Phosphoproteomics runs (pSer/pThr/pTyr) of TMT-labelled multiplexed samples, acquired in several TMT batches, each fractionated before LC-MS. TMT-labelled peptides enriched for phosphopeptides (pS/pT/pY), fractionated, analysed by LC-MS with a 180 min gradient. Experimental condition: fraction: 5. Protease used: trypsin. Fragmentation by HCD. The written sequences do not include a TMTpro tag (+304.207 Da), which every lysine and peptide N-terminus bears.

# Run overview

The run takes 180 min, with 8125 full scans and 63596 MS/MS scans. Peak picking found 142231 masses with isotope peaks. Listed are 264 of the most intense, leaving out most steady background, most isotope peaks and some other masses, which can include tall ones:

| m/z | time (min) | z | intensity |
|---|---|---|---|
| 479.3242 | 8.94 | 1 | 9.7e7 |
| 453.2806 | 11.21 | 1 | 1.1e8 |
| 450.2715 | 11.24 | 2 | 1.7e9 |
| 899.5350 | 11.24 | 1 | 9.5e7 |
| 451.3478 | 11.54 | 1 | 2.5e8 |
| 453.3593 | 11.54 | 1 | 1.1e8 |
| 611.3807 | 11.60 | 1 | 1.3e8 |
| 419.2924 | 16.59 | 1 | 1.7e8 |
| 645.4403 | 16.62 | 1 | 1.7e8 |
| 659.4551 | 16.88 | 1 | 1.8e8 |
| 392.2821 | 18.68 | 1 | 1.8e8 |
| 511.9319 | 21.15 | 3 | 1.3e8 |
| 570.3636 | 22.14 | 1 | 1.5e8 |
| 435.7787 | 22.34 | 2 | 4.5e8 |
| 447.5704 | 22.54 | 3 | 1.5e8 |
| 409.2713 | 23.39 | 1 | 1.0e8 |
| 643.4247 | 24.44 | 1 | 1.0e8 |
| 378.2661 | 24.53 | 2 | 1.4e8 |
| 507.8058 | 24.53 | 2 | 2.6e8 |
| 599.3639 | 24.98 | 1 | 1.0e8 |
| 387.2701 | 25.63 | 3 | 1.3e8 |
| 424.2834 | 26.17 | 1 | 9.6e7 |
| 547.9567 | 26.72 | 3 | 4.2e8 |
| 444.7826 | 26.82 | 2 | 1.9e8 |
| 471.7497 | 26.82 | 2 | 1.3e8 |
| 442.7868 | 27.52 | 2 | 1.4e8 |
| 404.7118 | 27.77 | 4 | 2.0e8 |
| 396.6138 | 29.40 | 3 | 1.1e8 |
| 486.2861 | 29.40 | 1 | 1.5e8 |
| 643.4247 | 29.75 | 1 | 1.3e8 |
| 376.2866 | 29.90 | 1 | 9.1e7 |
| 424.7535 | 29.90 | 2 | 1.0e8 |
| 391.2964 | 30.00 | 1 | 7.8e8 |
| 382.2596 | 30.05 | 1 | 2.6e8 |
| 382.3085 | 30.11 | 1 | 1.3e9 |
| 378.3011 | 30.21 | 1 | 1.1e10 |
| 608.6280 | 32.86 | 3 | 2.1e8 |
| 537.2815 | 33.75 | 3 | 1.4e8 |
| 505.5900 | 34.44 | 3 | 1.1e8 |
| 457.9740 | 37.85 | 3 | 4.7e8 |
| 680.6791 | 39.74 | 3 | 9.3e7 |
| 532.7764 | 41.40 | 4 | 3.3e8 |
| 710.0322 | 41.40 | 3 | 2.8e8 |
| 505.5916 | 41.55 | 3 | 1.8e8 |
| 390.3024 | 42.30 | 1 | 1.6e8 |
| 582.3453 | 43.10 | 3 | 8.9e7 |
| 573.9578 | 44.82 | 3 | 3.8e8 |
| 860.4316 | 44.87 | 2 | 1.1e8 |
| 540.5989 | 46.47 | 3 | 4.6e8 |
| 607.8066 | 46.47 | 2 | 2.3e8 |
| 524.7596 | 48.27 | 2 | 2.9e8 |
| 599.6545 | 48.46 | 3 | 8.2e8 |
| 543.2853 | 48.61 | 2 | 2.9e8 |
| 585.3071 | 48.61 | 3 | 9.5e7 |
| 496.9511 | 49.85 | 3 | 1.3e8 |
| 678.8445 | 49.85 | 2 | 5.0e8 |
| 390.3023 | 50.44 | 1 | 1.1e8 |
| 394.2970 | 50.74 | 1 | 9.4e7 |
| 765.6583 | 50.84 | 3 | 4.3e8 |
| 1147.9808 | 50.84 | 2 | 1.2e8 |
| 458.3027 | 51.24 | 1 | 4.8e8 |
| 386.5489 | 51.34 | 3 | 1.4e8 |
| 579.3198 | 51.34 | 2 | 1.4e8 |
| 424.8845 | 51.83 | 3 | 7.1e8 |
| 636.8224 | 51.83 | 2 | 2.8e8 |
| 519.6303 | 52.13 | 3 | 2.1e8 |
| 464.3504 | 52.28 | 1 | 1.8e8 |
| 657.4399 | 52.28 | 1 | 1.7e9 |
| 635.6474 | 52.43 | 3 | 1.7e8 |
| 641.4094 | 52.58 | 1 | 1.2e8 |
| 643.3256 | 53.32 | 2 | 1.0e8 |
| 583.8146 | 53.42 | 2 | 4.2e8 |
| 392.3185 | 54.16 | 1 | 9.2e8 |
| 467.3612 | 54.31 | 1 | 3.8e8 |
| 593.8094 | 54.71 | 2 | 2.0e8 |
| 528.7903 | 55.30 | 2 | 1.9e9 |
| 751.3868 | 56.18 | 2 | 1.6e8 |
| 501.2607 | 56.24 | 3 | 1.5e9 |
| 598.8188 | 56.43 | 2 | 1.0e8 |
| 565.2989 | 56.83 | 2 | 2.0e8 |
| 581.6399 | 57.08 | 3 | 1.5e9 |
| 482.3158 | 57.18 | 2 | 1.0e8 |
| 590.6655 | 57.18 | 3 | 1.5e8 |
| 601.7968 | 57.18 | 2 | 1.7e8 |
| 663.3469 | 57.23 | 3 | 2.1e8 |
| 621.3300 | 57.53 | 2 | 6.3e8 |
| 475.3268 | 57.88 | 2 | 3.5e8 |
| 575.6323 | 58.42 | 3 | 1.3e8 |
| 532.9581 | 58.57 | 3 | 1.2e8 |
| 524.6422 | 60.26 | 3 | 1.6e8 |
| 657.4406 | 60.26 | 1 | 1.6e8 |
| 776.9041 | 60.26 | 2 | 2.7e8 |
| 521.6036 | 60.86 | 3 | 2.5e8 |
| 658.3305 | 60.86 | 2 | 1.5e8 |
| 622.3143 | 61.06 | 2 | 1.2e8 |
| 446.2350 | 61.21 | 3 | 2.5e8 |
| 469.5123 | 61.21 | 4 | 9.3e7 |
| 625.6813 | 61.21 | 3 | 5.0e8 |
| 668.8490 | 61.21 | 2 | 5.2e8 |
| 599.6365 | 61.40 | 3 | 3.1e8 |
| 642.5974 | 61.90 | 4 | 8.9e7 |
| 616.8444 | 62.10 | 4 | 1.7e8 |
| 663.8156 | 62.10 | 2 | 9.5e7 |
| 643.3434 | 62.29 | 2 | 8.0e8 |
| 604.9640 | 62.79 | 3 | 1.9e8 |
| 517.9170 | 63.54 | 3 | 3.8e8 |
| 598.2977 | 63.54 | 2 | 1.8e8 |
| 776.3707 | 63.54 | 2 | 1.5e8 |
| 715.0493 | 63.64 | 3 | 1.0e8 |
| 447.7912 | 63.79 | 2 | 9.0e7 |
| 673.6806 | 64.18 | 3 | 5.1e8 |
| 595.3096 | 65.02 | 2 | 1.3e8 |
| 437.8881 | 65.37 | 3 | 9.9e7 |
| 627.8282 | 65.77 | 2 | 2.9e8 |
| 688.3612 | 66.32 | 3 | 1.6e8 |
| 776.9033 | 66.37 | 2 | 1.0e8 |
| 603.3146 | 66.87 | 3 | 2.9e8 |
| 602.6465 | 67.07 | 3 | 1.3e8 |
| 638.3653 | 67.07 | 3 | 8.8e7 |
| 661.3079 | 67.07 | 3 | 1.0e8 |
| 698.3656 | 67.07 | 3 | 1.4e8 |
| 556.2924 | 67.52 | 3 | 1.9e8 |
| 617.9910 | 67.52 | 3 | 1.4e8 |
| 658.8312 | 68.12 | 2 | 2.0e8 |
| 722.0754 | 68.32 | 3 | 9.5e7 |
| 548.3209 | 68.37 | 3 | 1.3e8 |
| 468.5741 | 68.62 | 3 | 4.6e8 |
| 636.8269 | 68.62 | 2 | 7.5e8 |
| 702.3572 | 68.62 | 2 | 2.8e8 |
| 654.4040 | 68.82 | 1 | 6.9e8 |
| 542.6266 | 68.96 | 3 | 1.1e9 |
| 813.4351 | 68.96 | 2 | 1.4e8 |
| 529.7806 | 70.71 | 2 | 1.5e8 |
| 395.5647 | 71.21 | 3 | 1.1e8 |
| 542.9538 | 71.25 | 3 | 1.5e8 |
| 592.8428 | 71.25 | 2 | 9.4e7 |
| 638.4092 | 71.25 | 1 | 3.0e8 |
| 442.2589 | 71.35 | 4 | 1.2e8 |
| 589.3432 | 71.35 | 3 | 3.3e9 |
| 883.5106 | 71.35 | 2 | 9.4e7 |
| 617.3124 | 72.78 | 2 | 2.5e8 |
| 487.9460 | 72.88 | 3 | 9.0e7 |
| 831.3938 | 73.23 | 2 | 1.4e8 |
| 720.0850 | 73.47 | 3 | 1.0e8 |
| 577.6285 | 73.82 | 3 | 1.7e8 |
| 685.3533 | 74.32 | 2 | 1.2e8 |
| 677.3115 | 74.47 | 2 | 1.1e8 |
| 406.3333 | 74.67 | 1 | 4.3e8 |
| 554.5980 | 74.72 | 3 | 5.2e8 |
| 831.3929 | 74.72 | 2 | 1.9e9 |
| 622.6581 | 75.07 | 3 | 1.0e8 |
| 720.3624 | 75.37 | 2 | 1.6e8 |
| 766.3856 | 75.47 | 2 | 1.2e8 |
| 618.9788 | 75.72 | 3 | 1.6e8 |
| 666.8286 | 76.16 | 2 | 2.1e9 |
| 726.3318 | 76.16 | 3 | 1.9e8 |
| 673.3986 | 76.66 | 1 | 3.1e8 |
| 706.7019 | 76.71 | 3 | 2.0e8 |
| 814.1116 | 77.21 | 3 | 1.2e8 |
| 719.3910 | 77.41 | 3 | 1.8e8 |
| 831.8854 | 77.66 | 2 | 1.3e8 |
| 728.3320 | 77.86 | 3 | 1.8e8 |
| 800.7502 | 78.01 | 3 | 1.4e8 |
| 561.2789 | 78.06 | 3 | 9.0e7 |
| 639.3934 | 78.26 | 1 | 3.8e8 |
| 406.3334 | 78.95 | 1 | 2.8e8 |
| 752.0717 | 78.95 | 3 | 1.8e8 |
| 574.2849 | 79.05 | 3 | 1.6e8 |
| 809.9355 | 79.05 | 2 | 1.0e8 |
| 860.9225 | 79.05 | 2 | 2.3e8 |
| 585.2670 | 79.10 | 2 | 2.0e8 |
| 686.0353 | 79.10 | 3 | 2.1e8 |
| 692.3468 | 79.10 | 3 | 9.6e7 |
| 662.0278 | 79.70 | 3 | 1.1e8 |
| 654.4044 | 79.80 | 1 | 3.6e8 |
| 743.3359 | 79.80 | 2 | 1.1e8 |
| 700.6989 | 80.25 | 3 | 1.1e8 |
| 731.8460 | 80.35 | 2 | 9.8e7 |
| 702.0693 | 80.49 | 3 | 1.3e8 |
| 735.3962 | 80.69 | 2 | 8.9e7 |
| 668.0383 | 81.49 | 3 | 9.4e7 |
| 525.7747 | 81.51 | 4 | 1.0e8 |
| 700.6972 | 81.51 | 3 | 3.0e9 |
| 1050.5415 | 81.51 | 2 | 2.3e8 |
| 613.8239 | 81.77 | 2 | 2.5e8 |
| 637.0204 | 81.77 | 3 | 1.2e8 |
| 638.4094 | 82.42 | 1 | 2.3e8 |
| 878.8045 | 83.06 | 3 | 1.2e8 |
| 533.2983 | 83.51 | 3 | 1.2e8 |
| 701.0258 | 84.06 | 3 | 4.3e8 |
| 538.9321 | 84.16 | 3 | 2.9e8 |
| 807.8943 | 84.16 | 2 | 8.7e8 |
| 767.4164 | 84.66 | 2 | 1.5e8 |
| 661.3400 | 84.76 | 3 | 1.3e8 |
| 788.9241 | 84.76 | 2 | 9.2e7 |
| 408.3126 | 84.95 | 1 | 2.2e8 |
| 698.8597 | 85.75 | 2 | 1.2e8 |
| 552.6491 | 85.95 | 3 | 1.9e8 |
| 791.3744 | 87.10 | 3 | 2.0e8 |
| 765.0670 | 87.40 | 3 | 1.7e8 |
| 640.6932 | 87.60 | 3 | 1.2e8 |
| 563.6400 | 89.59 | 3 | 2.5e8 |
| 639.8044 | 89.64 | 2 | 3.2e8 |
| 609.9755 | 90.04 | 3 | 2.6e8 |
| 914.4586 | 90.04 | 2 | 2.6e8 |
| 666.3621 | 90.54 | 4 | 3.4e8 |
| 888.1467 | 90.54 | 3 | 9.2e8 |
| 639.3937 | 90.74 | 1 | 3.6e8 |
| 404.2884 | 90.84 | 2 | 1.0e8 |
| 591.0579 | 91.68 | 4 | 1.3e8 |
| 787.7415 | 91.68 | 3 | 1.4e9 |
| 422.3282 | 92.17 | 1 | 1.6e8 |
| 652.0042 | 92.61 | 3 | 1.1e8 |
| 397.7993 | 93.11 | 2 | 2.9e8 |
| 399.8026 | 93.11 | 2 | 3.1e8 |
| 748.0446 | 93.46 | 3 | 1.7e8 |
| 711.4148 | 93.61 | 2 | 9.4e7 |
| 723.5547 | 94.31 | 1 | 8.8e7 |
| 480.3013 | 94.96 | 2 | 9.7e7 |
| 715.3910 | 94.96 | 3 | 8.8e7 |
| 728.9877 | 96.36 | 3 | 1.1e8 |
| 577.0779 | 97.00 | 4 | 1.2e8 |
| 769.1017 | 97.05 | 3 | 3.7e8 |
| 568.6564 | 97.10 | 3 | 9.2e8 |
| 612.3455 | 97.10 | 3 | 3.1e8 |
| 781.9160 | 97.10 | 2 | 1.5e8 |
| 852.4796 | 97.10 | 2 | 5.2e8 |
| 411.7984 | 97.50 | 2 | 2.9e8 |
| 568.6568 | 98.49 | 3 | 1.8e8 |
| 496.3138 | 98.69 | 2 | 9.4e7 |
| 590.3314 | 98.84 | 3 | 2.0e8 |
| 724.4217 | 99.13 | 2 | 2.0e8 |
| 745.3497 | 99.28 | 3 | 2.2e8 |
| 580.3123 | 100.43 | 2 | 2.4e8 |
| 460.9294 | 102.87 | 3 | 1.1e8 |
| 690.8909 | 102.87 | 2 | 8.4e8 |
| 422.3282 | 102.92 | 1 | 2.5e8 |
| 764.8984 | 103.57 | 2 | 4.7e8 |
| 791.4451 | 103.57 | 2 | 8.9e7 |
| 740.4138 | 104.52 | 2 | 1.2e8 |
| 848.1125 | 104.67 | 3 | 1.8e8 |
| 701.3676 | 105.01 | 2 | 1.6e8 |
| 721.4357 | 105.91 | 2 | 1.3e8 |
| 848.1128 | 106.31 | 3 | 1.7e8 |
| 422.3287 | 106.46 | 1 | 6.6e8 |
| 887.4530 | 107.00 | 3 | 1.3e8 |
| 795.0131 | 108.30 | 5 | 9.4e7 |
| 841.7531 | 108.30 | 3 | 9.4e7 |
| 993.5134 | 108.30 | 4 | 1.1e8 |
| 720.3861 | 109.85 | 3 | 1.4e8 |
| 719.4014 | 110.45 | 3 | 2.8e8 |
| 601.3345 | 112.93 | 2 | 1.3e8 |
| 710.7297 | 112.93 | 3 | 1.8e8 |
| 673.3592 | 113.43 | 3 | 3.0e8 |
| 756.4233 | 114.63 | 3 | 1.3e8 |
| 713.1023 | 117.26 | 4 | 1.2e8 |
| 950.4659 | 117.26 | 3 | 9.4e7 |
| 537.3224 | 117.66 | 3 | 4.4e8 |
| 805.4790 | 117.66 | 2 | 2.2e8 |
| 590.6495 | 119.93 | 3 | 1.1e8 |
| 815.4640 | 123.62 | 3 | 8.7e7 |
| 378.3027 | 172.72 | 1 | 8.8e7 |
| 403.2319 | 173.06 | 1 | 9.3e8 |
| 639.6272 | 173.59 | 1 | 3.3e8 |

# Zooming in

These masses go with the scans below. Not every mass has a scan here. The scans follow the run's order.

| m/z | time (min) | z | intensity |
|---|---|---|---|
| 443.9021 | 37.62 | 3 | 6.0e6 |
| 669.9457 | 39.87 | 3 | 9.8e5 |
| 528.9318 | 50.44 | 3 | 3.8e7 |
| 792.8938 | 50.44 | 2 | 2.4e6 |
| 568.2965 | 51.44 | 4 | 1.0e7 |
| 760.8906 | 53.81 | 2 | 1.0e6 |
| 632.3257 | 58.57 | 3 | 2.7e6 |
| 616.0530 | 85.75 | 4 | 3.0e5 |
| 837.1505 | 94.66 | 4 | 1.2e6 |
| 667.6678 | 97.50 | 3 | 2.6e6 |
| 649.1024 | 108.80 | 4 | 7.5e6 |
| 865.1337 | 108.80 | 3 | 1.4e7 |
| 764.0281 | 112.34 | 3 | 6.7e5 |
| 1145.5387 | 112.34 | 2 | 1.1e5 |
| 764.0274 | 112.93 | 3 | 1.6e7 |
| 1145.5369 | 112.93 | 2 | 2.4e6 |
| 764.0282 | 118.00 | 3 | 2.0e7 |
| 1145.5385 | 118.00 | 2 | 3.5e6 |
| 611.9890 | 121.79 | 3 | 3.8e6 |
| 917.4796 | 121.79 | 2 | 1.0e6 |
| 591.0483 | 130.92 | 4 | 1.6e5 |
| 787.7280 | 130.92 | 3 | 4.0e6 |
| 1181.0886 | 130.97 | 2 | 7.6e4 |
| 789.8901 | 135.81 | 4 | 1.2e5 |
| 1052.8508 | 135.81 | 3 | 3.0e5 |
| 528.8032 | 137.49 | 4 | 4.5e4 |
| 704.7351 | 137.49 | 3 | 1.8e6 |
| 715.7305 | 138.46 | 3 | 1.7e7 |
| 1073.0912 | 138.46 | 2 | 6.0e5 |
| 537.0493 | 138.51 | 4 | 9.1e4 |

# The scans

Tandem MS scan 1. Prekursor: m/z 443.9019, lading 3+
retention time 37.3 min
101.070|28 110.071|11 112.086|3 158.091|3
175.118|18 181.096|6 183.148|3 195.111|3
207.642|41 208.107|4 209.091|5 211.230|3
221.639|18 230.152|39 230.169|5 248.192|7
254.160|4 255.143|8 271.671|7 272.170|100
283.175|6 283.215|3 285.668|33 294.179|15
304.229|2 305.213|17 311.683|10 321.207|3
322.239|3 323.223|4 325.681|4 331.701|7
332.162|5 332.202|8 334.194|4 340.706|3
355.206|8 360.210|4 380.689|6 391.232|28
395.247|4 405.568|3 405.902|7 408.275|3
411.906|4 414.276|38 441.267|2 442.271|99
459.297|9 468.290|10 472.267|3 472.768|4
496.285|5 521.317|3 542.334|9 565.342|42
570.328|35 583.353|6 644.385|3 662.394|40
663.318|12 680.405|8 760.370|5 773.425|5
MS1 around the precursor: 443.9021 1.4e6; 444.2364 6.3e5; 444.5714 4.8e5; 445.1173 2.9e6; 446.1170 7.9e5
Peptide matches: {"HQPPLT[Phospho]PR": "99%"}
Explained peaks: y1 175.118 | y2 272.170 | y5 663.318 | y5^2 332.162 | y6 760.370 | y6^2 380.689 | b1 442.271 | b1^2 221.639 | b2 570.328 | b2^2 285.668 | b3^2 334.194 | y1-NH3 158.091 | y2-H2O 254.160 | y2-NH3 255.143 | y3-H3PO4 355.206 | y4-H3PO4 468.290 | y5-H3PO4 565.342 | y5-H3PO4^2 283.175 | y6-H3PO4 662.394 | y6-H3PO4^2 331.701 | b3-NH3^2 325.681 | a1 414.276 | a2 542.334 | int(PP) 195.111 | imm(Q) 101.070 | imm(H) 110.071 | imm(R-NH3) 112.086 | cleaved tag 305.213

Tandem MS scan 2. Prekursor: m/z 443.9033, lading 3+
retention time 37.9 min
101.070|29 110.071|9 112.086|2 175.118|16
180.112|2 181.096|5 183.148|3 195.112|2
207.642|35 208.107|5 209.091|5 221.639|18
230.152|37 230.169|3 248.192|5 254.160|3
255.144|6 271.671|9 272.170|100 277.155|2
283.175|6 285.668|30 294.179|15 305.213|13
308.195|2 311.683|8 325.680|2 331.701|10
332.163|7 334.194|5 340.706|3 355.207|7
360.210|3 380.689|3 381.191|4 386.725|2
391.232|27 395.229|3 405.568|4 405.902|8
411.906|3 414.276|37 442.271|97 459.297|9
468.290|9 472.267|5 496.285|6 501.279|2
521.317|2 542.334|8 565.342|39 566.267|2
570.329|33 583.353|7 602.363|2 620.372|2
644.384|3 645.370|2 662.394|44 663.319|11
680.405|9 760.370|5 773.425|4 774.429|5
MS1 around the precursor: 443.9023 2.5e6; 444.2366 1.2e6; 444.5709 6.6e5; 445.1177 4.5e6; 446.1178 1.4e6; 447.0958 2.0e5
The same precursor as scan 1. Shared peaks include that scan's b2^2, b3^2, y1, y2, y5, y5^2, y6 and y6^2.
Peptide matches: {"HQPPLT[Phospho]PR": "99%"}
Explained peaks: y1 175.118 | y2 272.170 | y4 566.267 | y5 663.319 | y5^2 332.163 | y6 760.370 | y6^2 380.689 | b1 442.271 | b1^2 221.639 | b2 570.329 | b2^2 285.668 | b3^2 334.194 | y2-H2O 254.160 | y2-NH3 255.144 | y3-H3PO4 355.207 | y4-H3PO4 468.290 | y5-H3PO4 565.342 | y5-H3PO4^2 283.175 | y6-H3PO4 662.394 | y6-H3PO4^2 331.701 | b2-NH3^2 277.155 | b3-NH3^2 325.680 | a1 414.276 | a2 542.334 | int(PP) 195.112 | int(PPL) 308.195 | imm(Q) 101.070 | imm(H) 110.071 | imm(R-NH3) 112.086 | cleaved tag 305.213

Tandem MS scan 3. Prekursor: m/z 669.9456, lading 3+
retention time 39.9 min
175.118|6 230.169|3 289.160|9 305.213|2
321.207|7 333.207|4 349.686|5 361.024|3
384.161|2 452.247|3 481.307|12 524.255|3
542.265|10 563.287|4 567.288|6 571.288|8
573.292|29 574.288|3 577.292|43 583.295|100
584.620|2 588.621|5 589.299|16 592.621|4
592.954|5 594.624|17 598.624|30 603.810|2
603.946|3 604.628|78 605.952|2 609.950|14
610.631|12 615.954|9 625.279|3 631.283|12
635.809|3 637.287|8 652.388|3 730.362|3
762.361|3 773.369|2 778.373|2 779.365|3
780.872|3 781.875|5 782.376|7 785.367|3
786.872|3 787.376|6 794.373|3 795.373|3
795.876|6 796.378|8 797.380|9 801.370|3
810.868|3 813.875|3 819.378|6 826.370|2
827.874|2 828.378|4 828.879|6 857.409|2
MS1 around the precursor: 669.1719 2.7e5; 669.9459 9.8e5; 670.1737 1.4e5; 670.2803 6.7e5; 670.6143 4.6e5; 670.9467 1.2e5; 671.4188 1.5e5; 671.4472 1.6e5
Peptide matches: {"M[Oxidation]FGGSGTSS[Phospho]RPSS[Phospho]NR": "20%", "M[Oxidation]FGGSGTS[Phospho]SRPSS[Phospho]NR": "10%", "M[Oxidation]FGGSGTSS[Phospho]RPS[Phospho]SNR": "10%", "M[Oxidation]FGGSGTS[Phospho]SRPS[Phospho]SNR": "5%", "none of these": "55%"}
The doubt is over which residue is modified.
Explained peaks for the first candidate: y1 175.118 | y2 289.160 | b1 452.247 | b6 857.409 | y5-H3PO4 542.265 | y6-H3PO4^2 349.686 | b5-H2O 782.376 | b10-H3PO4^2 635.809 | precursor-H3PO4^3 637.287 | cleaved tag 305.213

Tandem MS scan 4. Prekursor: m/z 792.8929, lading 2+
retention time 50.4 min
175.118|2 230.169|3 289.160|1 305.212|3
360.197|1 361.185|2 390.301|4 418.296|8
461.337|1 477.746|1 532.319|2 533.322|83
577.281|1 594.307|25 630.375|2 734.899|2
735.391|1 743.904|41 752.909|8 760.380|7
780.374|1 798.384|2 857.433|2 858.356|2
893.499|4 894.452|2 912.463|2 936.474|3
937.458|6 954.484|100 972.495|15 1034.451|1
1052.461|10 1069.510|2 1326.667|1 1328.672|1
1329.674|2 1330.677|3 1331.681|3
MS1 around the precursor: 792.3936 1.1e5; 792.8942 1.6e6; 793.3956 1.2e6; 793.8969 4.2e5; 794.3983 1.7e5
Peptide matches: {"LDPPPS[Phospho]PHANR": "98%"}
Explained peaks: y1 175.118 | y2 289.160 | y3 360.197 | y5 594.307 | y7 858.356 | y9 1052.461 | b1 418.296 | b2 533.322 | b3 630.375 | y5-NH3 577.281 | y7-H3PO4 760.380 | y8-H3PO4 857.433 | y9-H3PO4 954.484 | y9-H2O 1034.451 | y9-H3PO4^2 477.746 | y10-H3PO4 1069.510 | b6-H3PO4 893.499 | a1 390.301 | precursor-H3PO4^2 743.904 | cleaved tag 305.212

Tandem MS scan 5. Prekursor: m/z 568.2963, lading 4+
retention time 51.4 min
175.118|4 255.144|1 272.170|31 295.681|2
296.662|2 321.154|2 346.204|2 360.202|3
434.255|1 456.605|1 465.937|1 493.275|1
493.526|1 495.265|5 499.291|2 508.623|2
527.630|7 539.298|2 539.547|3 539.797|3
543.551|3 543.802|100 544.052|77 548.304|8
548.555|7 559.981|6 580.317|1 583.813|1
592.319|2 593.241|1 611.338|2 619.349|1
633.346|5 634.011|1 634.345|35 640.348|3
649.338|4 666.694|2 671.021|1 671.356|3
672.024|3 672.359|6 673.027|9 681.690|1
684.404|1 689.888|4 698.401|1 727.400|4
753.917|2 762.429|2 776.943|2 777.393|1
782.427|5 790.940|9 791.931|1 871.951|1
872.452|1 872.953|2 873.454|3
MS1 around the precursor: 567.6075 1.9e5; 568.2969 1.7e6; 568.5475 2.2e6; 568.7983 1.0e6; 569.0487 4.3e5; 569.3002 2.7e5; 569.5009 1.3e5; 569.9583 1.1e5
Peptide matches: {"EREPGRPGVLQGPPGS[Phospho]PR": "98%"}
Explained peaks: y1 175.118 | y2 272.170 | y5 593.241 | b1 434.255 | b2^2 295.681 | b3^2 360.202 | b8^2 592.319 | b10^2 698.401 | b10^3 465.937 | b11^2 762.429 | b11^3 508.623 | b12^2 790.940 | b12^3 527.630 | b13^3 559.981 | b15^3 611.338 | y2-NH3 255.144 | y5-H3PO4 495.265 | y6-H3PO4^2 296.662 | y7-H3PO4 649.338 | y8-H3PO4 777.393 | y15-H3PO4^2 727.400 | b8-NH3^2 583.813 | b9-NH3^2 633.346 | b10-NH3^2 689.888 | b11-NH3^2 753.917 | b12-NH3^2 782.427 | precursor-H3PO4^4 543.802 | precursor-H3PO4^4 13C 544.052

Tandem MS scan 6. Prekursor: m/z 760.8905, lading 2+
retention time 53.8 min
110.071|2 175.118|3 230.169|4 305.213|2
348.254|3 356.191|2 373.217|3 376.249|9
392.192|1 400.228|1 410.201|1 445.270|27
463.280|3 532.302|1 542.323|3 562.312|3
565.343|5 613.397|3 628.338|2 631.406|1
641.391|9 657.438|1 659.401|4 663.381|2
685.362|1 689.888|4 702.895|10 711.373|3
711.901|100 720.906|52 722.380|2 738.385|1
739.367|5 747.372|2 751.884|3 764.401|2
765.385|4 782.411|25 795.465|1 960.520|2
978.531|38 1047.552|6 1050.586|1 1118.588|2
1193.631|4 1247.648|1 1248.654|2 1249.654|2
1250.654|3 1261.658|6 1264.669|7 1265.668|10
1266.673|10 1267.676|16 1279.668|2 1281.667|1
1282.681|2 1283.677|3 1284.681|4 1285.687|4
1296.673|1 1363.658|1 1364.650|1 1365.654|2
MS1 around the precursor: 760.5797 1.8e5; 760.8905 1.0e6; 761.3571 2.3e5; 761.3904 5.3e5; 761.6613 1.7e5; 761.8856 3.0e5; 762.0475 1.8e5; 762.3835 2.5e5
Peptide matches: {"AS[Phospho]PVPGPGTPTR": "99%"}
Explained peaks: y1 175.118 | y3 373.217 | y6 628.338 | y7 685.362 | y8 782.411 | y10 978.531 | b1 376.249 | b4 739.367 | y3-NH3 356.191 | y8-H2O 764.401 | y8-NH3 765.385 | y10-H2O 960.520 | y11-H3PO4 1047.552 | b2-H3PO4 445.270 | b3-H3PO4 542.323 | b4-H3PO4 641.391 | b6-H3PO4 795.465 | b9-H3PO4 1050.586 | a1 348.254 | a4 711.373 | precursor-H3PO4^2 711.901 | precursor-H2O^2 751.884 | int(PGPGT) 410.201 | cleaved tag 305.213

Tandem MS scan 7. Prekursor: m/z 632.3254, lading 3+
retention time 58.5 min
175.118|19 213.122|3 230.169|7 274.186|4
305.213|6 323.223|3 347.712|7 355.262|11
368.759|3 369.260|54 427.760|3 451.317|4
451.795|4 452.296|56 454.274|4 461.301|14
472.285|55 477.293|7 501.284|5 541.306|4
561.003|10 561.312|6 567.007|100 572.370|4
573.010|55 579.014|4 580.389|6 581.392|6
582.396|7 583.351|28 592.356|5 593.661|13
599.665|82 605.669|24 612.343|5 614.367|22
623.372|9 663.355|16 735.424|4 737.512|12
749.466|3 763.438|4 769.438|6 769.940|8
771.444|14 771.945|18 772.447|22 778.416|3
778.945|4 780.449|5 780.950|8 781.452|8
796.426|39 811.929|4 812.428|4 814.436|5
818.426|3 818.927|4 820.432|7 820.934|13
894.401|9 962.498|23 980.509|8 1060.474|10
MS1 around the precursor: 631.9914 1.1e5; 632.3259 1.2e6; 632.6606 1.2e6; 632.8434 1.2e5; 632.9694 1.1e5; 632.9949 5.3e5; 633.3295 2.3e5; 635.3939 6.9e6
Peptide matches: {"KPS[Phospho]PSAS[Phospho]PTVR": "98%"}
Explained peaks: y1 175.118 | y2 274.186 | y4 472.285 | y8 894.401 | b1 737.512 | b1^2 369.260 | b3^2 501.284 | y4-H2O 454.274 | y5-H3PO4 541.306 | y6-H3PO4 612.343 | y8-H3PO4 796.426 | y10-H3PO4 1060.474 | b3-H3PO4^2 452.296 | b7-H3PO4^2 663.355 | precursor-H3PO4^3 599.665 | cleaved tag 305.213

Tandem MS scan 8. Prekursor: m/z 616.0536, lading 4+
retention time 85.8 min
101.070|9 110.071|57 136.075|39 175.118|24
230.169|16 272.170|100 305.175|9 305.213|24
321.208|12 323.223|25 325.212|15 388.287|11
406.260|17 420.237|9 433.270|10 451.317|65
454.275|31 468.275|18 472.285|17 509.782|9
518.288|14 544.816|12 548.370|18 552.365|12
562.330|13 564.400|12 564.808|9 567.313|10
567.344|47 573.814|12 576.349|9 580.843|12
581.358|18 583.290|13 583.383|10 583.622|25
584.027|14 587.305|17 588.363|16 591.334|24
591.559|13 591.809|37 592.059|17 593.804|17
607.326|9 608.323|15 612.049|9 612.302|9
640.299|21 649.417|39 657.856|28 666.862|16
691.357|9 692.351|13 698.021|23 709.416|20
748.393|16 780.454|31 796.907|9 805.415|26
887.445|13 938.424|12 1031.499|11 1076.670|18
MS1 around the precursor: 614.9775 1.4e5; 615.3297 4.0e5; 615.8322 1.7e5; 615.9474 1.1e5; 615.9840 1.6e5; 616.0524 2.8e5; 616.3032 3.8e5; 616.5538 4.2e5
Peptide matches: no reliable match

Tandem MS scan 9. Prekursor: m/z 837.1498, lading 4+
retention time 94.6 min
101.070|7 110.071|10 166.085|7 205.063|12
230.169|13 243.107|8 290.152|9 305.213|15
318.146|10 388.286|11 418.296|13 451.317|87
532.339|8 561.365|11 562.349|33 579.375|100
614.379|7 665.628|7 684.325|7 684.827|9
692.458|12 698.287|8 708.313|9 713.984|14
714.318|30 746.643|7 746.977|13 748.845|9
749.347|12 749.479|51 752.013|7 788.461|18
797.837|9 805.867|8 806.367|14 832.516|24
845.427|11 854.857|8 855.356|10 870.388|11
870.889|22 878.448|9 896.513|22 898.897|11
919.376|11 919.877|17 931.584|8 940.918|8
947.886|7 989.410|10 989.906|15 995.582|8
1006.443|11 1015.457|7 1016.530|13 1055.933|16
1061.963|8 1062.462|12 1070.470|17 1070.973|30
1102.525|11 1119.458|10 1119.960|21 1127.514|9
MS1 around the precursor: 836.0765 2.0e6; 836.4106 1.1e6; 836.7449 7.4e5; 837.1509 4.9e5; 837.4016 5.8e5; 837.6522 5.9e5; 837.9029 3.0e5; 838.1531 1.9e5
Peptide matches: {"LNES[Phospho]DEQHQENEGTNQLVM[Oxidation]GIQK": "90%"}
Explained peaks: y1 451.317 | y2 579.375 | y3 692.458 | y4 749.479 | y5 896.513 | y6 995.582 | b1 418.296 | b2 532.339 | b10^2 797.837 | b11^2 854.857 | b12^2 919.376 | b13^2 947.886 | b16^2 1119.458 | y2-H2O 561.365 | y2-NH3 562.349 | y5-CH4SO 832.516 | y6-CH4SO 931.584 | b5-H3PO4 845.427 | b7-H3PO4 1102.525 | b9-H3PO4^2 684.325 | b10-H3PO4^2 748.845 | b11-H3PO4^2 805.867 | b12-H3PO4^2 870.388 | b13-H3PO4^2 898.897 | b14-H2O^2 989.410 | b14-NH3^2 989.906 | b15-H3PO4^2 1006.443 | b16-H3PO4^2 1070.470 | int(M[Oxidation]G) 205.063 | int(NQ) 243.107 | int(M[Oxidation]GI) 318.146 | imm(Q) 101.070 | imm(H) 110.071 | cleaved tag 305.213 | b9-H3PO4^2 13C 684.827 | b10-H3PO4^2 13C 749.347 | b11-H3PO4^2 13C 806.367 | b11^2 13C 855.356 | b12-H3PO4^2 13C 870.889 | b12^2 13C 919.877 | b16-H3PO4^2 13C 1070.973 | b16^2 13C 1119.960

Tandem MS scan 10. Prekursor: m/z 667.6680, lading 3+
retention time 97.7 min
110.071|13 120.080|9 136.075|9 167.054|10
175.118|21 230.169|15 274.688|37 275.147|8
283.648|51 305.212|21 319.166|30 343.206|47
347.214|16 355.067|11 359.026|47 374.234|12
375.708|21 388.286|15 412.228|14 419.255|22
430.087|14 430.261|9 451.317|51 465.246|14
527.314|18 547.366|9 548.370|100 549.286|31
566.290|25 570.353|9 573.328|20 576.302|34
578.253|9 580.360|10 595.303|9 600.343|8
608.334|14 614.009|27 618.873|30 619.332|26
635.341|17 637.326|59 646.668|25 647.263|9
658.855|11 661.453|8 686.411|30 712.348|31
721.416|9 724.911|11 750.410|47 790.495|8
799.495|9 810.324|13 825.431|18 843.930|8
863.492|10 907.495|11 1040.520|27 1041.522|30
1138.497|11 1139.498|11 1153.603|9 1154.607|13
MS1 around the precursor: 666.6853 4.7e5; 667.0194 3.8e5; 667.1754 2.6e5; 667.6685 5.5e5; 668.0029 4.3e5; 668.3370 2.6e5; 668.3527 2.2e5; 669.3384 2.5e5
Peptide matches: {"NM[Oxidation]ALLSQLYHS[Phospho]PAR": "99%"}
Explained peaks: y1 175.118 | y3 343.206 | y5 647.263 | y6 810.324 | y9 1138.497 | b1 419.255 | b2 566.290 | b3 637.326 | b4 750.410 | b5 863.492 | y4-H3PO4 412.228 | y5-H3PO4 549.286 | y5-H3PO4^2 275.147 | y6-H3PO4 712.348 | y7-H3PO4 825.431 | y9-H3PO4 1040.520 | y10-H3PO4 1153.603 | b3-CH4SO 573.328 | b4-CH4SO 686.411 | b5-CH4SO 799.495 | imm(H) 110.071 | imm(Y) 136.075 | cleaved tag 305.212 | y9-H3PO4 13C 1041.522 | y9 13C 1139.498 | y10-H3PO4 13C 1154.607

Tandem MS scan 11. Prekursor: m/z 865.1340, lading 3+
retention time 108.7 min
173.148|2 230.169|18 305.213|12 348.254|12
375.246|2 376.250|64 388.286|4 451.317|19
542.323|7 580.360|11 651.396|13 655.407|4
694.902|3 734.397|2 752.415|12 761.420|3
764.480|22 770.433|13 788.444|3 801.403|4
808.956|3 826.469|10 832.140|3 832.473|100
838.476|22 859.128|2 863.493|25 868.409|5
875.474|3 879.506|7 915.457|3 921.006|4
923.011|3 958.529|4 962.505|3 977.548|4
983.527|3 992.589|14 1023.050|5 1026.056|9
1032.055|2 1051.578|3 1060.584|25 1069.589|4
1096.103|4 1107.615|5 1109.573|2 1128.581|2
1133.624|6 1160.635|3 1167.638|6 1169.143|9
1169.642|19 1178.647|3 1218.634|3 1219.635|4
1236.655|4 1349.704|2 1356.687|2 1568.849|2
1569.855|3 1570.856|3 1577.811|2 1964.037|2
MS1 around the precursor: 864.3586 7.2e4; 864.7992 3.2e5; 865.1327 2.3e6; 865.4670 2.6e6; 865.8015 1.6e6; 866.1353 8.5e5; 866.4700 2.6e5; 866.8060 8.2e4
Peptide matches: {"APS[Phospho]IDGKEDLDLAEK": "99%"}
Explained peaks: y1 451.317 | y2 580.360 | y3 651.396 | y4 764.480 | y5 879.506 | y6 992.589 | y7 1107.615 | y8 1236.655 | y10^2 863.493 | y11^2 921.006 | y12^2 977.548 | y14^2 1109.573 | b1 376.250 | b5 868.409 | b9^2 801.403 | b11^2 915.457 | y8-NH3 1219.635 | y9-NH3^2 826.469 | y14-H3PO4^2 1060.584 | b3-H3PO4 542.323 | b4-H3PO4 655.407 | b5-H3PO4 770.433 | b8-H3PO4^2 694.902 | b9-H3PO4^2 752.415 | b10-H3PO4^2 808.956 | b12-H3PO4^2 923.011 | b13-H3PO4^2 958.529 | b14-H3PO4^2 1023.050 | a1 348.254 | precursor-H3PO4^3 832.473 | precursor-H2O^3 859.128 | int(DGKE) 734.397 | cleaved tag 305.213

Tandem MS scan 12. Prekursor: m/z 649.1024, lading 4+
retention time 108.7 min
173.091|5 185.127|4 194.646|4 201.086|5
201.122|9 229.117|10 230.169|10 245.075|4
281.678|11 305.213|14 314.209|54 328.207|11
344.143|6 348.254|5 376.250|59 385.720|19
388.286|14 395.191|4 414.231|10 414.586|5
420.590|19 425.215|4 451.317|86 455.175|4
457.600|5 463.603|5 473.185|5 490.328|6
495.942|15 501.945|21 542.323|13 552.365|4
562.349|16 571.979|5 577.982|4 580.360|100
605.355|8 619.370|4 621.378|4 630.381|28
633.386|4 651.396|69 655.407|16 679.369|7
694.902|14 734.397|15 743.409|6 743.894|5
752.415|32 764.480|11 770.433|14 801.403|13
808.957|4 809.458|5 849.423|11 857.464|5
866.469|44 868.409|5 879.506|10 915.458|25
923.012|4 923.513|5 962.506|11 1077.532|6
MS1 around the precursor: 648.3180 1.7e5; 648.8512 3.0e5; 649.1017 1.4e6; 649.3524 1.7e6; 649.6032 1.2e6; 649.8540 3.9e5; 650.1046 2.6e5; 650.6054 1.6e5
The same neutral mass as scan 11, in a different charge state and at about the same time. The peaks in common include that scan's b5, b9^2, b11^2, y1, y2, y3, y4 and y5.
Peptide matches: {"APS[Phospho]IDGKEDLDLAEK": "98%"}
Explained peaks: y1 451.317 | y2 580.360 | y3 651.396 | y4 764.480 | y5 879.506 | b1 376.250 | b5 868.409 | b7^2 679.369 | b8^2 743.894 | b9^2 801.403 | b11^2 915.458 | y2-H2O 562.349 | y2-H2O^2 281.678 | y3-H2O 633.386 | b3-H3PO4 542.323 | b4-H3PO4 655.407 | b5-H3PO4 770.433 | b7-H3PO4^2 630.381 | b8-H3PO4^2 694.902 | b9-H3PO4^2 752.415 | b10-H3PO4^2 808.957 | b11-H3PO4^2 866.469 | b12-H3PO4^2 923.012 | a1 348.254 | int(AE-CO) 173.091 | int(LA) 185.127 | int(AE) 201.086 | int(ID-CO) 201.122 | int(ID) 229.117 | int(ED) 245.075 | int(DLD) 344.143 | int(EDLD) 473.185 | int(GK) 490.328 | int(DGK) 605.355 | int(GKE) 619.370 | int(DGKE) 734.397 | cleaved tag 305.213 | b10-H3PO4^2 13C 809.458 | b12-H3PO4^2 13C 923.513

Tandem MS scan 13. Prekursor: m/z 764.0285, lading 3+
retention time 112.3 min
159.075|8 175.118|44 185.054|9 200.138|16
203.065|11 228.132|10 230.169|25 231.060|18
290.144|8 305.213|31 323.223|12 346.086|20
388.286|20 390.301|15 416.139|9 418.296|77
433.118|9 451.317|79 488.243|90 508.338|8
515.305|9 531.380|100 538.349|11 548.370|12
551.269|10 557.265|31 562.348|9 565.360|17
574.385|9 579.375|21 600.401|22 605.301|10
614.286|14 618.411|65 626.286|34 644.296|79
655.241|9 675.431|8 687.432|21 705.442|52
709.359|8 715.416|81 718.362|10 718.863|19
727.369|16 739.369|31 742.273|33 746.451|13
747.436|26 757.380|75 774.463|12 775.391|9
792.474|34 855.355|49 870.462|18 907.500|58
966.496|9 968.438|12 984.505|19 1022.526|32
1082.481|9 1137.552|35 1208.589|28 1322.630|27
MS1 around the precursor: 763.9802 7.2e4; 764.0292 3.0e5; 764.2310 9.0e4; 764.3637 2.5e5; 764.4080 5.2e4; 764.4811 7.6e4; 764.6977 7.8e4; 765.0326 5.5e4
Peptide matches: {"LLSSSDDDANILSS[Phospho]PTDR": "98%"}
Explained peaks: y1 175.118 | y2 290.144 | y4 488.243 | y5 655.241 | y6 742.273 | y7 855.355 | y8 968.438 | y9 1082.481 | b1 418.296 | b2 531.380 | b3 618.411 | b4 705.442 | b5 792.474 | b6 907.500 | b7 1022.526 | b8 1137.552 | b9 1208.589 | b10 1322.630 | y5-H3PO4 557.265 | y6-H3PO4 644.296 | y7-H3PO4 757.380 | y8-H3PO4 870.462 | y9-H3PO4 984.505 | b3-H2O 600.401 | b4-H2O 687.432 | b5-H2O 774.463 | a1 390.301 | int(SD-H2O) 185.054 | int(NI-CO) 200.138 | int(SD) 203.065 | int(NI) 228.132 | int(DD) 231.060 | int(DDD) 346.086 | int(DDAN) 416.139 | int(SDDD) 433.118 | cleaved tag 305.213

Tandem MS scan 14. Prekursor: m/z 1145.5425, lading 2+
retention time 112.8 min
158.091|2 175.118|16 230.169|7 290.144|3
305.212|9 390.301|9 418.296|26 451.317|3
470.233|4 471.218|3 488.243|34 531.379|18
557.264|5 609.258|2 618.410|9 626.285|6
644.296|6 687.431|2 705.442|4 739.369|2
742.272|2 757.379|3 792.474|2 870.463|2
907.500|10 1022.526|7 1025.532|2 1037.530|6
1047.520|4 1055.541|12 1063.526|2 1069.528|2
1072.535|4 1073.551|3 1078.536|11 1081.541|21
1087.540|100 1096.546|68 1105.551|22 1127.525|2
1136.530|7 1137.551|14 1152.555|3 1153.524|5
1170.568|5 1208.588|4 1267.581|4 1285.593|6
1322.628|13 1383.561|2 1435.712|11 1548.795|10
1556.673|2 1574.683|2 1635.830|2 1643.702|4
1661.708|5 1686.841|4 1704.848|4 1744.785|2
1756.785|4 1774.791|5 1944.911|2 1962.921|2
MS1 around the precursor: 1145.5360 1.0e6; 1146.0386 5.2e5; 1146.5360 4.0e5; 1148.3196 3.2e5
Same neutral mass as scan 13, in a different charge state. The peaks in common include that scan's b7, b8, b9, b10, y1, y2, y4 and y6.
Peptide matches: {"LLSSSDDDANILSS[Phospho]PTDR": "99%"}
Explained peaks: y1 175.118 | y2 290.144 | y4 488.243 | y6 742.272 | y10 1153.524 | y12 1383.561 | b1 418.296 | b2 531.379 | b3 618.410 | b4 705.442 | b5 792.474 | b6 907.500 | b7 1022.526 | b8 1137.551 | b9 1208.588 | b10 1322.628 | b11 1435.712 | b12 1548.795 | b13 1635.830 | y1-NH3 158.091 | y4-H2O 470.233 | y4-NH3 471.218 | y5-H3PO4 557.264 | y6-H3PO4 644.296 | y7-H3PO4 757.379 | y8-H3PO4 870.463 | y10-H3PO4 1055.541 | y11-H3PO4 1170.568 | y12-H3PO4 1285.593 | y15-H3PO4 1574.683 | y16-H3PO4 1661.708 | y17-H3PO4 1774.791 | b4-H2O 687.431 | b14-H3PO4 1704.848 | a1 390.301 | precursor-H3PO4^2 1096.546 | precursor-H2O^2 1136.530 | cleaved tag 305.212

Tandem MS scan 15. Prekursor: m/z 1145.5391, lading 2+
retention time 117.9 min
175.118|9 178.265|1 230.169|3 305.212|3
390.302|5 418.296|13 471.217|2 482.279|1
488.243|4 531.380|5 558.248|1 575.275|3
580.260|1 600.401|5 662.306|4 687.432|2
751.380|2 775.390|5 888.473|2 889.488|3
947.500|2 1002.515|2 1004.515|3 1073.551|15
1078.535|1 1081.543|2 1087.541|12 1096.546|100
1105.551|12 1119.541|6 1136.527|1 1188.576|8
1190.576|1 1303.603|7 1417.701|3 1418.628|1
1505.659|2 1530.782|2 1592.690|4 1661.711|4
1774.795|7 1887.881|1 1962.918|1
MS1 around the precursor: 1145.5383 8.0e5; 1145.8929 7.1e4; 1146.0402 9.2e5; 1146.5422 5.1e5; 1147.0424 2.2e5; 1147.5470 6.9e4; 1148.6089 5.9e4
Same neutral mass as scan 13, in a different charge state, but 6 min later. A modification may sit on another residue here, which would move the fragments between the two sites. Shared peaks include scan 13's b1, b2, y1 and y4.
Peptide matches: {"LLS[Phospho]SSDDDANILSSPTDR": "98%"}
Explained peaks: y1 175.118 | y4 488.243 | y5 575.275 | y6 662.306 | y7 775.390 | y8 888.473 | y9 1002.515 | y10 1073.551 | y11 1188.576 | y12 1303.603 | y13 1418.628 | y14 1505.659 | y15 1592.690 | b1 418.296 | b2 531.380 | y4-NH3 471.217 | y5-NH3 558.248 | y16-H3PO4 1661.711 | y17-H3PO4 1774.795 | b3-H3PO4 600.401 | b4-H3PO4 687.432 | b6-H3PO4 889.488 | b7-H3PO4 1004.515 | b8-H3PO4 1119.541 | b9-H3PO4 1190.576 | b11-H3PO4 1417.701 | b12-H3PO4 1530.782 | a1 390.302 | precursor-H3PO4^2 1096.546 | precursor-H2O^2 1136.527 | cleaved tag 305.212

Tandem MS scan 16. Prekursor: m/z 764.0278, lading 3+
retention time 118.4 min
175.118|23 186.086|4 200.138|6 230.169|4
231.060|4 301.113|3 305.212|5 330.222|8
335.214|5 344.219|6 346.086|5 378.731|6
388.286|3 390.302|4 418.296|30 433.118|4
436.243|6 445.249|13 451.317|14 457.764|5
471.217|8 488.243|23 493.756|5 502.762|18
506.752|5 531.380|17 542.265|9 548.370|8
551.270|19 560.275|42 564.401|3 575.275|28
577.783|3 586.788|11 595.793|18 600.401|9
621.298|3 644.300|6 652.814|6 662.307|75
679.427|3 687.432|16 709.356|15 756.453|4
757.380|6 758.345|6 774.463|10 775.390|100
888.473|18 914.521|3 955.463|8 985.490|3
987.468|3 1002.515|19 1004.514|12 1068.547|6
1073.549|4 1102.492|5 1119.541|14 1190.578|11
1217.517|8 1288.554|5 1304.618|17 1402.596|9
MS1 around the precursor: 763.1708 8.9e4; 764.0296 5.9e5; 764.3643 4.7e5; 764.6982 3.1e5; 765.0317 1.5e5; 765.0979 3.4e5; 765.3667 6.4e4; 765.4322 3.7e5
The same neutral mass as scan 15, at another charge. Shared peaks include scan 15's y1, y4, y5, y6, y7, y8, y9 and y10.
Peptide matches: {"LLS[Phospho]SSDDDANILSSPTDR": "65%", "LLSS[Phospho]SDDDANILSSPTDR": "30%"}
The doubt is over which residue is modified.
Explained peaks for the first candidate: y1 175.118 | y4 488.243 | y5 575.275 | y6 662.307 | y7 775.390 | y8 888.473 | y9 1002.515 | y10 1073.549 | b1 418.296 | b2 531.380 | b6 987.468 | b7 1102.492 | b8 1217.517 | b9 1288.554 | b10 1402.596 | y4-NH3 471.217 | y6-H2O 644.300 | y7-H2O 757.380 | y9-NH3 985.490 | b3-H3PO4 600.401 | b4-H3PO4 687.432 | b5-H3PO4 774.463 | b7-H3PO4 1004.514 | b8-H3PO4 1119.541 | b9-H3PO4 1190.578 | b10-H3PO4 1304.618 | a1 390.302 | precursor-NH3^3 758.345 | int(AN) 186.086 | int(DD) 231.060 | int(DAN) 301.113 | int(DDD) 346.086 | int(SDDD) 433.118 | cleaved tag 305.212

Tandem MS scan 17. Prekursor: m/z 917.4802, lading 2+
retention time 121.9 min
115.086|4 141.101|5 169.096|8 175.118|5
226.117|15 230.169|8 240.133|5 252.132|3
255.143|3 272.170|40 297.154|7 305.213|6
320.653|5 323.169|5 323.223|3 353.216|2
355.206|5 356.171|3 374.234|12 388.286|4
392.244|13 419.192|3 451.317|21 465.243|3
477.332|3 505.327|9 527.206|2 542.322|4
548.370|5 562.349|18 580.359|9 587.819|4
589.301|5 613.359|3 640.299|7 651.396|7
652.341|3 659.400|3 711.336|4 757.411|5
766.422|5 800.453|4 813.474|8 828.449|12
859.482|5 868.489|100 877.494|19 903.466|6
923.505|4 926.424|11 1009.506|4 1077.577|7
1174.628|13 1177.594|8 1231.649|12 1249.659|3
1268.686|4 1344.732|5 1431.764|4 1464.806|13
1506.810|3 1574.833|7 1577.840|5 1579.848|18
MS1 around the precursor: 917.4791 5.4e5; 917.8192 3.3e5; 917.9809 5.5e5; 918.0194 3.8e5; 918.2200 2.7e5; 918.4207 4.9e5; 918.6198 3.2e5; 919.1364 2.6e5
Peptide matches: {"SLGPPGPPFNIT[Phospho]PR": "99%"}
Explained peaks: y1 175.118 | y2 272.170 | b1 392.244 | b2 505.327 | b3 562.349 | b4 659.400 | b6 813.474 | b10 1268.686 | y2-NH3 255.143 | y3-H3PO4 355.206 | y8-H3PO4 923.505 | y10-H3PO4 1077.577 | y11-H3PO4 1174.628 | y11-H3PO4^2 587.819 | y12-H3PO4 1231.649 | y13-H3PO4 1344.732 | b12-H3PO4 1464.806 | a2 477.332 | precursor-H3PO4^2 868.489 | int(GPP) 252.132 | cleaved tag 305.213

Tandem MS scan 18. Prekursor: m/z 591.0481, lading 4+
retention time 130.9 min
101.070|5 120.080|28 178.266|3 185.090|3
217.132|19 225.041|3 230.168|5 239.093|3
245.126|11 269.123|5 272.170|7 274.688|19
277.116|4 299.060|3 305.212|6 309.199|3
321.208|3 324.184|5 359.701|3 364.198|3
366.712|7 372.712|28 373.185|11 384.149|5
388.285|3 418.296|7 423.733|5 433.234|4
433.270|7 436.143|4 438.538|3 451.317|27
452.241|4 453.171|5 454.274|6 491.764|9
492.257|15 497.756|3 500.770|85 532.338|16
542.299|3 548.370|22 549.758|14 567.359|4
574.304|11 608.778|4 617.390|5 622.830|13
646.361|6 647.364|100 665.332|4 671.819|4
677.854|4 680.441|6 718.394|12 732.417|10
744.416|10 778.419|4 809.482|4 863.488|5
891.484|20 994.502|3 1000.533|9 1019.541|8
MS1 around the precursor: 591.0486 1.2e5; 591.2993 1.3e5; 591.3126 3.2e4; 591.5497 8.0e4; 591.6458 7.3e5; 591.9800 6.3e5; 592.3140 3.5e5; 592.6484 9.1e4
Peptide matches: {"LNDPFQPFPGNDS[Phospho]PK": "99%"}
Explained peaks: y1 451.317 | y2 548.370 | y2^2 274.688 | y7^2 549.758 | y9^2 671.819 | b1 418.296 | b2 532.338 | b3 647.364 | b4 744.416 | b5 891.484 | b6 1019.541 | y3-H3PO4 617.390 | y3-H3PO4^2 309.199 | y4-H3PO4 732.417 | y4-H3PO4^2 366.712 | y5-H3PO4^2 423.733 | y6-H3PO4^2 452.241 | y7-H3PO4 1000.533 | y7-H3PO4^2 500.770 | y8-H3PO4^2 574.304 | y9-H3PO4^2 622.830 | a5 863.488 | int(PF-CO) 217.132 | int(PF) 245.126 | int(PGN) 269.123 | int(PFQ) 373.185 | int(PGND) 384.149 | imm(Q) 101.070 | imm(F) 120.080 | cleaved tag 305.212

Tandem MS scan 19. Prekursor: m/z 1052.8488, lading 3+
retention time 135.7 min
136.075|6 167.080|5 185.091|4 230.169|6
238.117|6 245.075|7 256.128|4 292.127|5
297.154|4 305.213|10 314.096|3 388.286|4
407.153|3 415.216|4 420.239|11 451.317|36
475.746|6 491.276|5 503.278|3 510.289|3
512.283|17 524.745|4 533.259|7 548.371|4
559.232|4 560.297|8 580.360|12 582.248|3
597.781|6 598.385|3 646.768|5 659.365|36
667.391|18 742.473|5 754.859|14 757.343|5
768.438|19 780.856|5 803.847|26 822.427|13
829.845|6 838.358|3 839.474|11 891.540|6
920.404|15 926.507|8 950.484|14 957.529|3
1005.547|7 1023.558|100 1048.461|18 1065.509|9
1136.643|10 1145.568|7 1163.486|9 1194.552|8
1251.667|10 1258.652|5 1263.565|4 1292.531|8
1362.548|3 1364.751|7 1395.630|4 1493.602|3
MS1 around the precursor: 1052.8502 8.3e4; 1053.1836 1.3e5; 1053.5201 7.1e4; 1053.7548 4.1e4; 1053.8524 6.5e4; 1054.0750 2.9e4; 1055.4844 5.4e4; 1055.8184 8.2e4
Peptide matches: {"DAS[Phospho]VYQDESNLSVLDIPSATSEK": "99%"}
Explained peaks: y1 451.317 | y2 580.360 | y3 667.391 | y4 768.438 | y5 839.474 | y6 926.507 | y7 1023.558 | y7^2 512.283 | y8 1136.643 | y9 1251.667 | y10 1364.751 | b1 420.239 | b2 491.276 | b4 757.343 | b5 920.404 | b6 1048.461 | b7 1163.486 | b8 1292.531 | b10 1493.602 | y7-H2O 1005.547 | y7-H2O^2 503.278 | b3-H3PO4 560.297 | b4-H3PO4 659.365 | b5-H3PO4 822.427 | b6-H3PO4 950.484 | b7-H3PO4 1065.509 | b8-H3PO4 1194.552 | b10-H3PO4 1395.630 | int(PS-H2O) 167.080 | int(PS) 185.091 | int(PSA-H2O) 238.117 | int(DE) 245.075 | int(PSA) 256.128 | int(YQ) 292.127 | int(YQD) 407.153 | int(SVLD) 415.216 | imm(Y) 136.075 | cleaved tag 305.213

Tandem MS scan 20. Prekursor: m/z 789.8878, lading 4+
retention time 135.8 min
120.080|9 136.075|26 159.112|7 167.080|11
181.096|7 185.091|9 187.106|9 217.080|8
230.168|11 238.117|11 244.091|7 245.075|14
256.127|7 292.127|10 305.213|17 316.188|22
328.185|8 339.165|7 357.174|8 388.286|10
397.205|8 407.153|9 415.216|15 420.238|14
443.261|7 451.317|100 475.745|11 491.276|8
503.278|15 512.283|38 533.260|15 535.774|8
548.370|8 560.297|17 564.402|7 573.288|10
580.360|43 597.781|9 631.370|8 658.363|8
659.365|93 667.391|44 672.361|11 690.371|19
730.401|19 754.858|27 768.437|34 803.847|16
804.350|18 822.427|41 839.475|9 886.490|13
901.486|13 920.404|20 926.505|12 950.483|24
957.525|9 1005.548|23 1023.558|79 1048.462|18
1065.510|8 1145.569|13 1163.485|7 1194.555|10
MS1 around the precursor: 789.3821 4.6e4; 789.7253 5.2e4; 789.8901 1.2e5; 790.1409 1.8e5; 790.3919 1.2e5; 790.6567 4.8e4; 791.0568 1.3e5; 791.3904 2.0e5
The same neutral mass as scan 19, at another charge and at about the same time. Shared peaks include that scan's y1, y2, y3, y4, y5, y6, y7 and y7^2.
Peptide matches: {"DAS[Phospho]VYQDESNLSVLDIPSATSEK": "99%"}
Explained peaks: y1 451.317 | y2 580.360 | y3 667.391 | y4 768.437 | y5 839.475 | y6 926.505 | y7 1023.558 | y7^2 512.283 | b1 420.238 | b2 491.276 | b5 920.404 | b6 1048.462 | b7 1163.485 | y7-H2O 1005.548 | y7-H2O^2 503.278 | b3-H3PO4 560.297 | b4-H3PO4 659.365 | b5-H3PO4 822.427 | b6-H3PO4 950.483 | b7-H3PO4 1065.510 | b8-H3PO4 1194.555 | int(SV-CO) 159.112 | int(PS-H2O) 167.080 | int(PS) 185.091 | int(SV) 187.106 | int(ES) 217.080 | int(PSA-H2O) 238.117 | int(QD) 244.091 | int(DE) 245.075 | int(PSA) 256.127 | int(YQ) 292.127 | int(VLD) 328.185 | int(PSAT) 357.174 | int(YQD) 407.153 | int(SVLD) 415.216 | imm(Y) 136.075 | cleaved tag 305.213

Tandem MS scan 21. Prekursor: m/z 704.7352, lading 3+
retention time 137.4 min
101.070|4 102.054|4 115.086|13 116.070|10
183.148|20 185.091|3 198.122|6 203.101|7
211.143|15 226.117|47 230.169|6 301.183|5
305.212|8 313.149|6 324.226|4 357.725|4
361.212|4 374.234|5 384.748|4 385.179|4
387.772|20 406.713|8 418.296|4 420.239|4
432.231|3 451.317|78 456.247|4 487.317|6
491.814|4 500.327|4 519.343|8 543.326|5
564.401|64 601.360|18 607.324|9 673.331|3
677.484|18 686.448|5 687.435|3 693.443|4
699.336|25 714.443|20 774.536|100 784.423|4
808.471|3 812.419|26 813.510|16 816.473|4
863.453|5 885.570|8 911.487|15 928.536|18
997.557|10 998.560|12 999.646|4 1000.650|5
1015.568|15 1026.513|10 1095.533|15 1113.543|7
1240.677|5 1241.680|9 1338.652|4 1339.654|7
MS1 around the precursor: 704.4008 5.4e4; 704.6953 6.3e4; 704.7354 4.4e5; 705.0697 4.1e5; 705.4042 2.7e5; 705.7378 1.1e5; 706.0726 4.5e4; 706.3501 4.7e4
Peptide matches: {"S[Phospho]LNLVDSPQPLLK": "98%"}
Explained peaks: y1 451.317 | y2 564.401 | y3 677.484 | y4 774.536 | y4^2 387.772 | y6 999.646 | y6^2 500.327 | y8^2 601.360 | b3 699.336 | b4 812.419 | b5 911.487 | b6 1026.513 | b7 1113.543 | b9 1338.652 | y5-NH3 885.570 | y6-NH3^2 491.814 | b2-H3PO4 487.317 | b4-H3PO4 714.443 | b5-H3PO4 813.510 | b6-H3PO4 928.536 | b7-H3PO4 1015.568 | b7-H2O 1095.533 | b9-H3PO4 1240.677 | a4 784.423 | int(PL-CO) 183.148 | int(SP) 185.091 | int(PQ-CO) 198.122 | int(PL) 211.143 | int(PQ) 226.117 | int(SPQ) 313.149 | int(PLL) 324.226 | imm(Q) 101.070 | cleaved tag 305.212 | y6 13C 1000.650

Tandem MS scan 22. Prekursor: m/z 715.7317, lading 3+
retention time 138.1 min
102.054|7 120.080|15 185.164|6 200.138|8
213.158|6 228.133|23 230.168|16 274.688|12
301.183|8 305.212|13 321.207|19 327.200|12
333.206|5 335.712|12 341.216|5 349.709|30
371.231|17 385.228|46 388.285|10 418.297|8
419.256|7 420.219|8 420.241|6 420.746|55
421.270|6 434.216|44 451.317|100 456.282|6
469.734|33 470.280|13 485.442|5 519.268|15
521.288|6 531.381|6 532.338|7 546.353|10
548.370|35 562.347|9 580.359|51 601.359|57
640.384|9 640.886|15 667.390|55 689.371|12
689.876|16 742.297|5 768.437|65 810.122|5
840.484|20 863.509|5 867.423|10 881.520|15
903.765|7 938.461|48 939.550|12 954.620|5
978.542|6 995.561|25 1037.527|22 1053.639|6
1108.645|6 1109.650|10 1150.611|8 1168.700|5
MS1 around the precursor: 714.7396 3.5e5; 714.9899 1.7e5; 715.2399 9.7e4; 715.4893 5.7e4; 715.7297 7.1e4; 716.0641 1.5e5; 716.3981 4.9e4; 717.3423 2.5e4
Peptide matches: {"NLS[Phospho]PAAVINLTSEK": "99%"}
Explained peaks: y1 451.317 | y2 580.359 | y3 667.390 | y4 768.437 | y5 881.520 | y6 995.561 | y7 1108.645 | b1 419.256 | b2 532.338 | b5 867.423 | b6 938.461 | b7 1037.527 | b8 1150.611 | y2-H2O 562.347 | y5-H2O 863.509 | y6-NH3 978.542 | b3-H3PO4 601.359 | b6-H3PO4 840.484 | b7-H3PO4 939.550 | int(VI-CO) 185.164 | int(IN-CO) 200.138 | int(VI) 213.158 | int(IN) 228.133 | int(VIN) 327.200 | int(INL) 341.216 | imm(E) 102.054 | cleaved tag 305.212

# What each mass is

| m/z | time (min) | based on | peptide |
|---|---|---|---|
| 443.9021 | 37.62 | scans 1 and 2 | HQPPLT[Phospho]PR |
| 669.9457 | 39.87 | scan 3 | M[Oxidation]FGGSGTSS[Phospho]RPSS[Phospho]NR (only a guess) |
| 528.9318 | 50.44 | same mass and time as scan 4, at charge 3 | LDPPPS[Phospho]PHANR |
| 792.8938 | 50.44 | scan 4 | LDPPPS[Phospho]PHANR |
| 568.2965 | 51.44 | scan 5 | EREPGRPGVLQGPPGS[Phospho]PR |
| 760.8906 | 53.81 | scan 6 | AS[Phospho]PVPGPGTPTR |
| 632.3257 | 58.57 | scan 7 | KPS[Phospho]PSAS[Phospho]PTVR |
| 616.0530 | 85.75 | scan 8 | no label |
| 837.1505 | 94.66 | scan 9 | LNES[Phospho]DEQHQENEGTNQLVM[Oxidation]GIQK |
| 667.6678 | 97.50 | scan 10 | NM[Oxidation]ALLSQLYHS[Phospho]PAR |
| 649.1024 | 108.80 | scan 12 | APS[Phospho]IDGKEDLDLAEK |
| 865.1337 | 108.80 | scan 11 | APS[Phospho]IDGKEDLDLAEK |
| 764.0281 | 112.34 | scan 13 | LLSSSDDDANILSS[Phospho]PTDR |
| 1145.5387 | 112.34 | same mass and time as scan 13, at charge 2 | LLSSSDDDANILSS[Phospho]PTDR |
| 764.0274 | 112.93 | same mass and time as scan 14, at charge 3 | LLSSSDDDANILSS[Phospho]PTDR |
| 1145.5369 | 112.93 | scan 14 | LLSSSDDDANILSS[Phospho]PTDR |
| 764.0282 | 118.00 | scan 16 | LLS[Phospho]SSDDDANILSSPTDR (site uncertain) |
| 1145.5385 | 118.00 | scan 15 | LLS[Phospho]SSDDDANILSSPTDR |
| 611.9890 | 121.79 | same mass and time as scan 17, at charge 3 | SLGPPGPPFNIT[Phospho]PR |
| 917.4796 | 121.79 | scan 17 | SLGPPGPPFNIT[Phospho]PR |
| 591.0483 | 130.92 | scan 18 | LNDPFQPFPGNDS[Phospho]PK |
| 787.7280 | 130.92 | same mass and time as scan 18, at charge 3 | LNDPFQPFPGNDS[Phospho]PK |
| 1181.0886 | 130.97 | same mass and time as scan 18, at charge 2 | LNDPFQPFPGNDS[Phospho]PK |
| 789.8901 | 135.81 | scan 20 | DAS[Phospho]VYQDESNLSVLDIPSATSEK |
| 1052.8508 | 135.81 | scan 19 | DAS[Phospho]VYQDESNLSVLDIPSATSEK |
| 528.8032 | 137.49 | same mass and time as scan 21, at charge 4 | S[Phospho]LNLVDSPQPLLK |
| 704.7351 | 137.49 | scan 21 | S[Phospho]LNLVDSPQPLLK |
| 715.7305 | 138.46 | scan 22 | NLS[Phospho]PAAVINLTSEK |
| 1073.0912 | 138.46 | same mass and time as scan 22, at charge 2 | NLS[Phospho]PAAVINLTSEK |
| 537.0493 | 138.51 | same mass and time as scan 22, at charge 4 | NLS[Phospho]PAAVINLTSEK |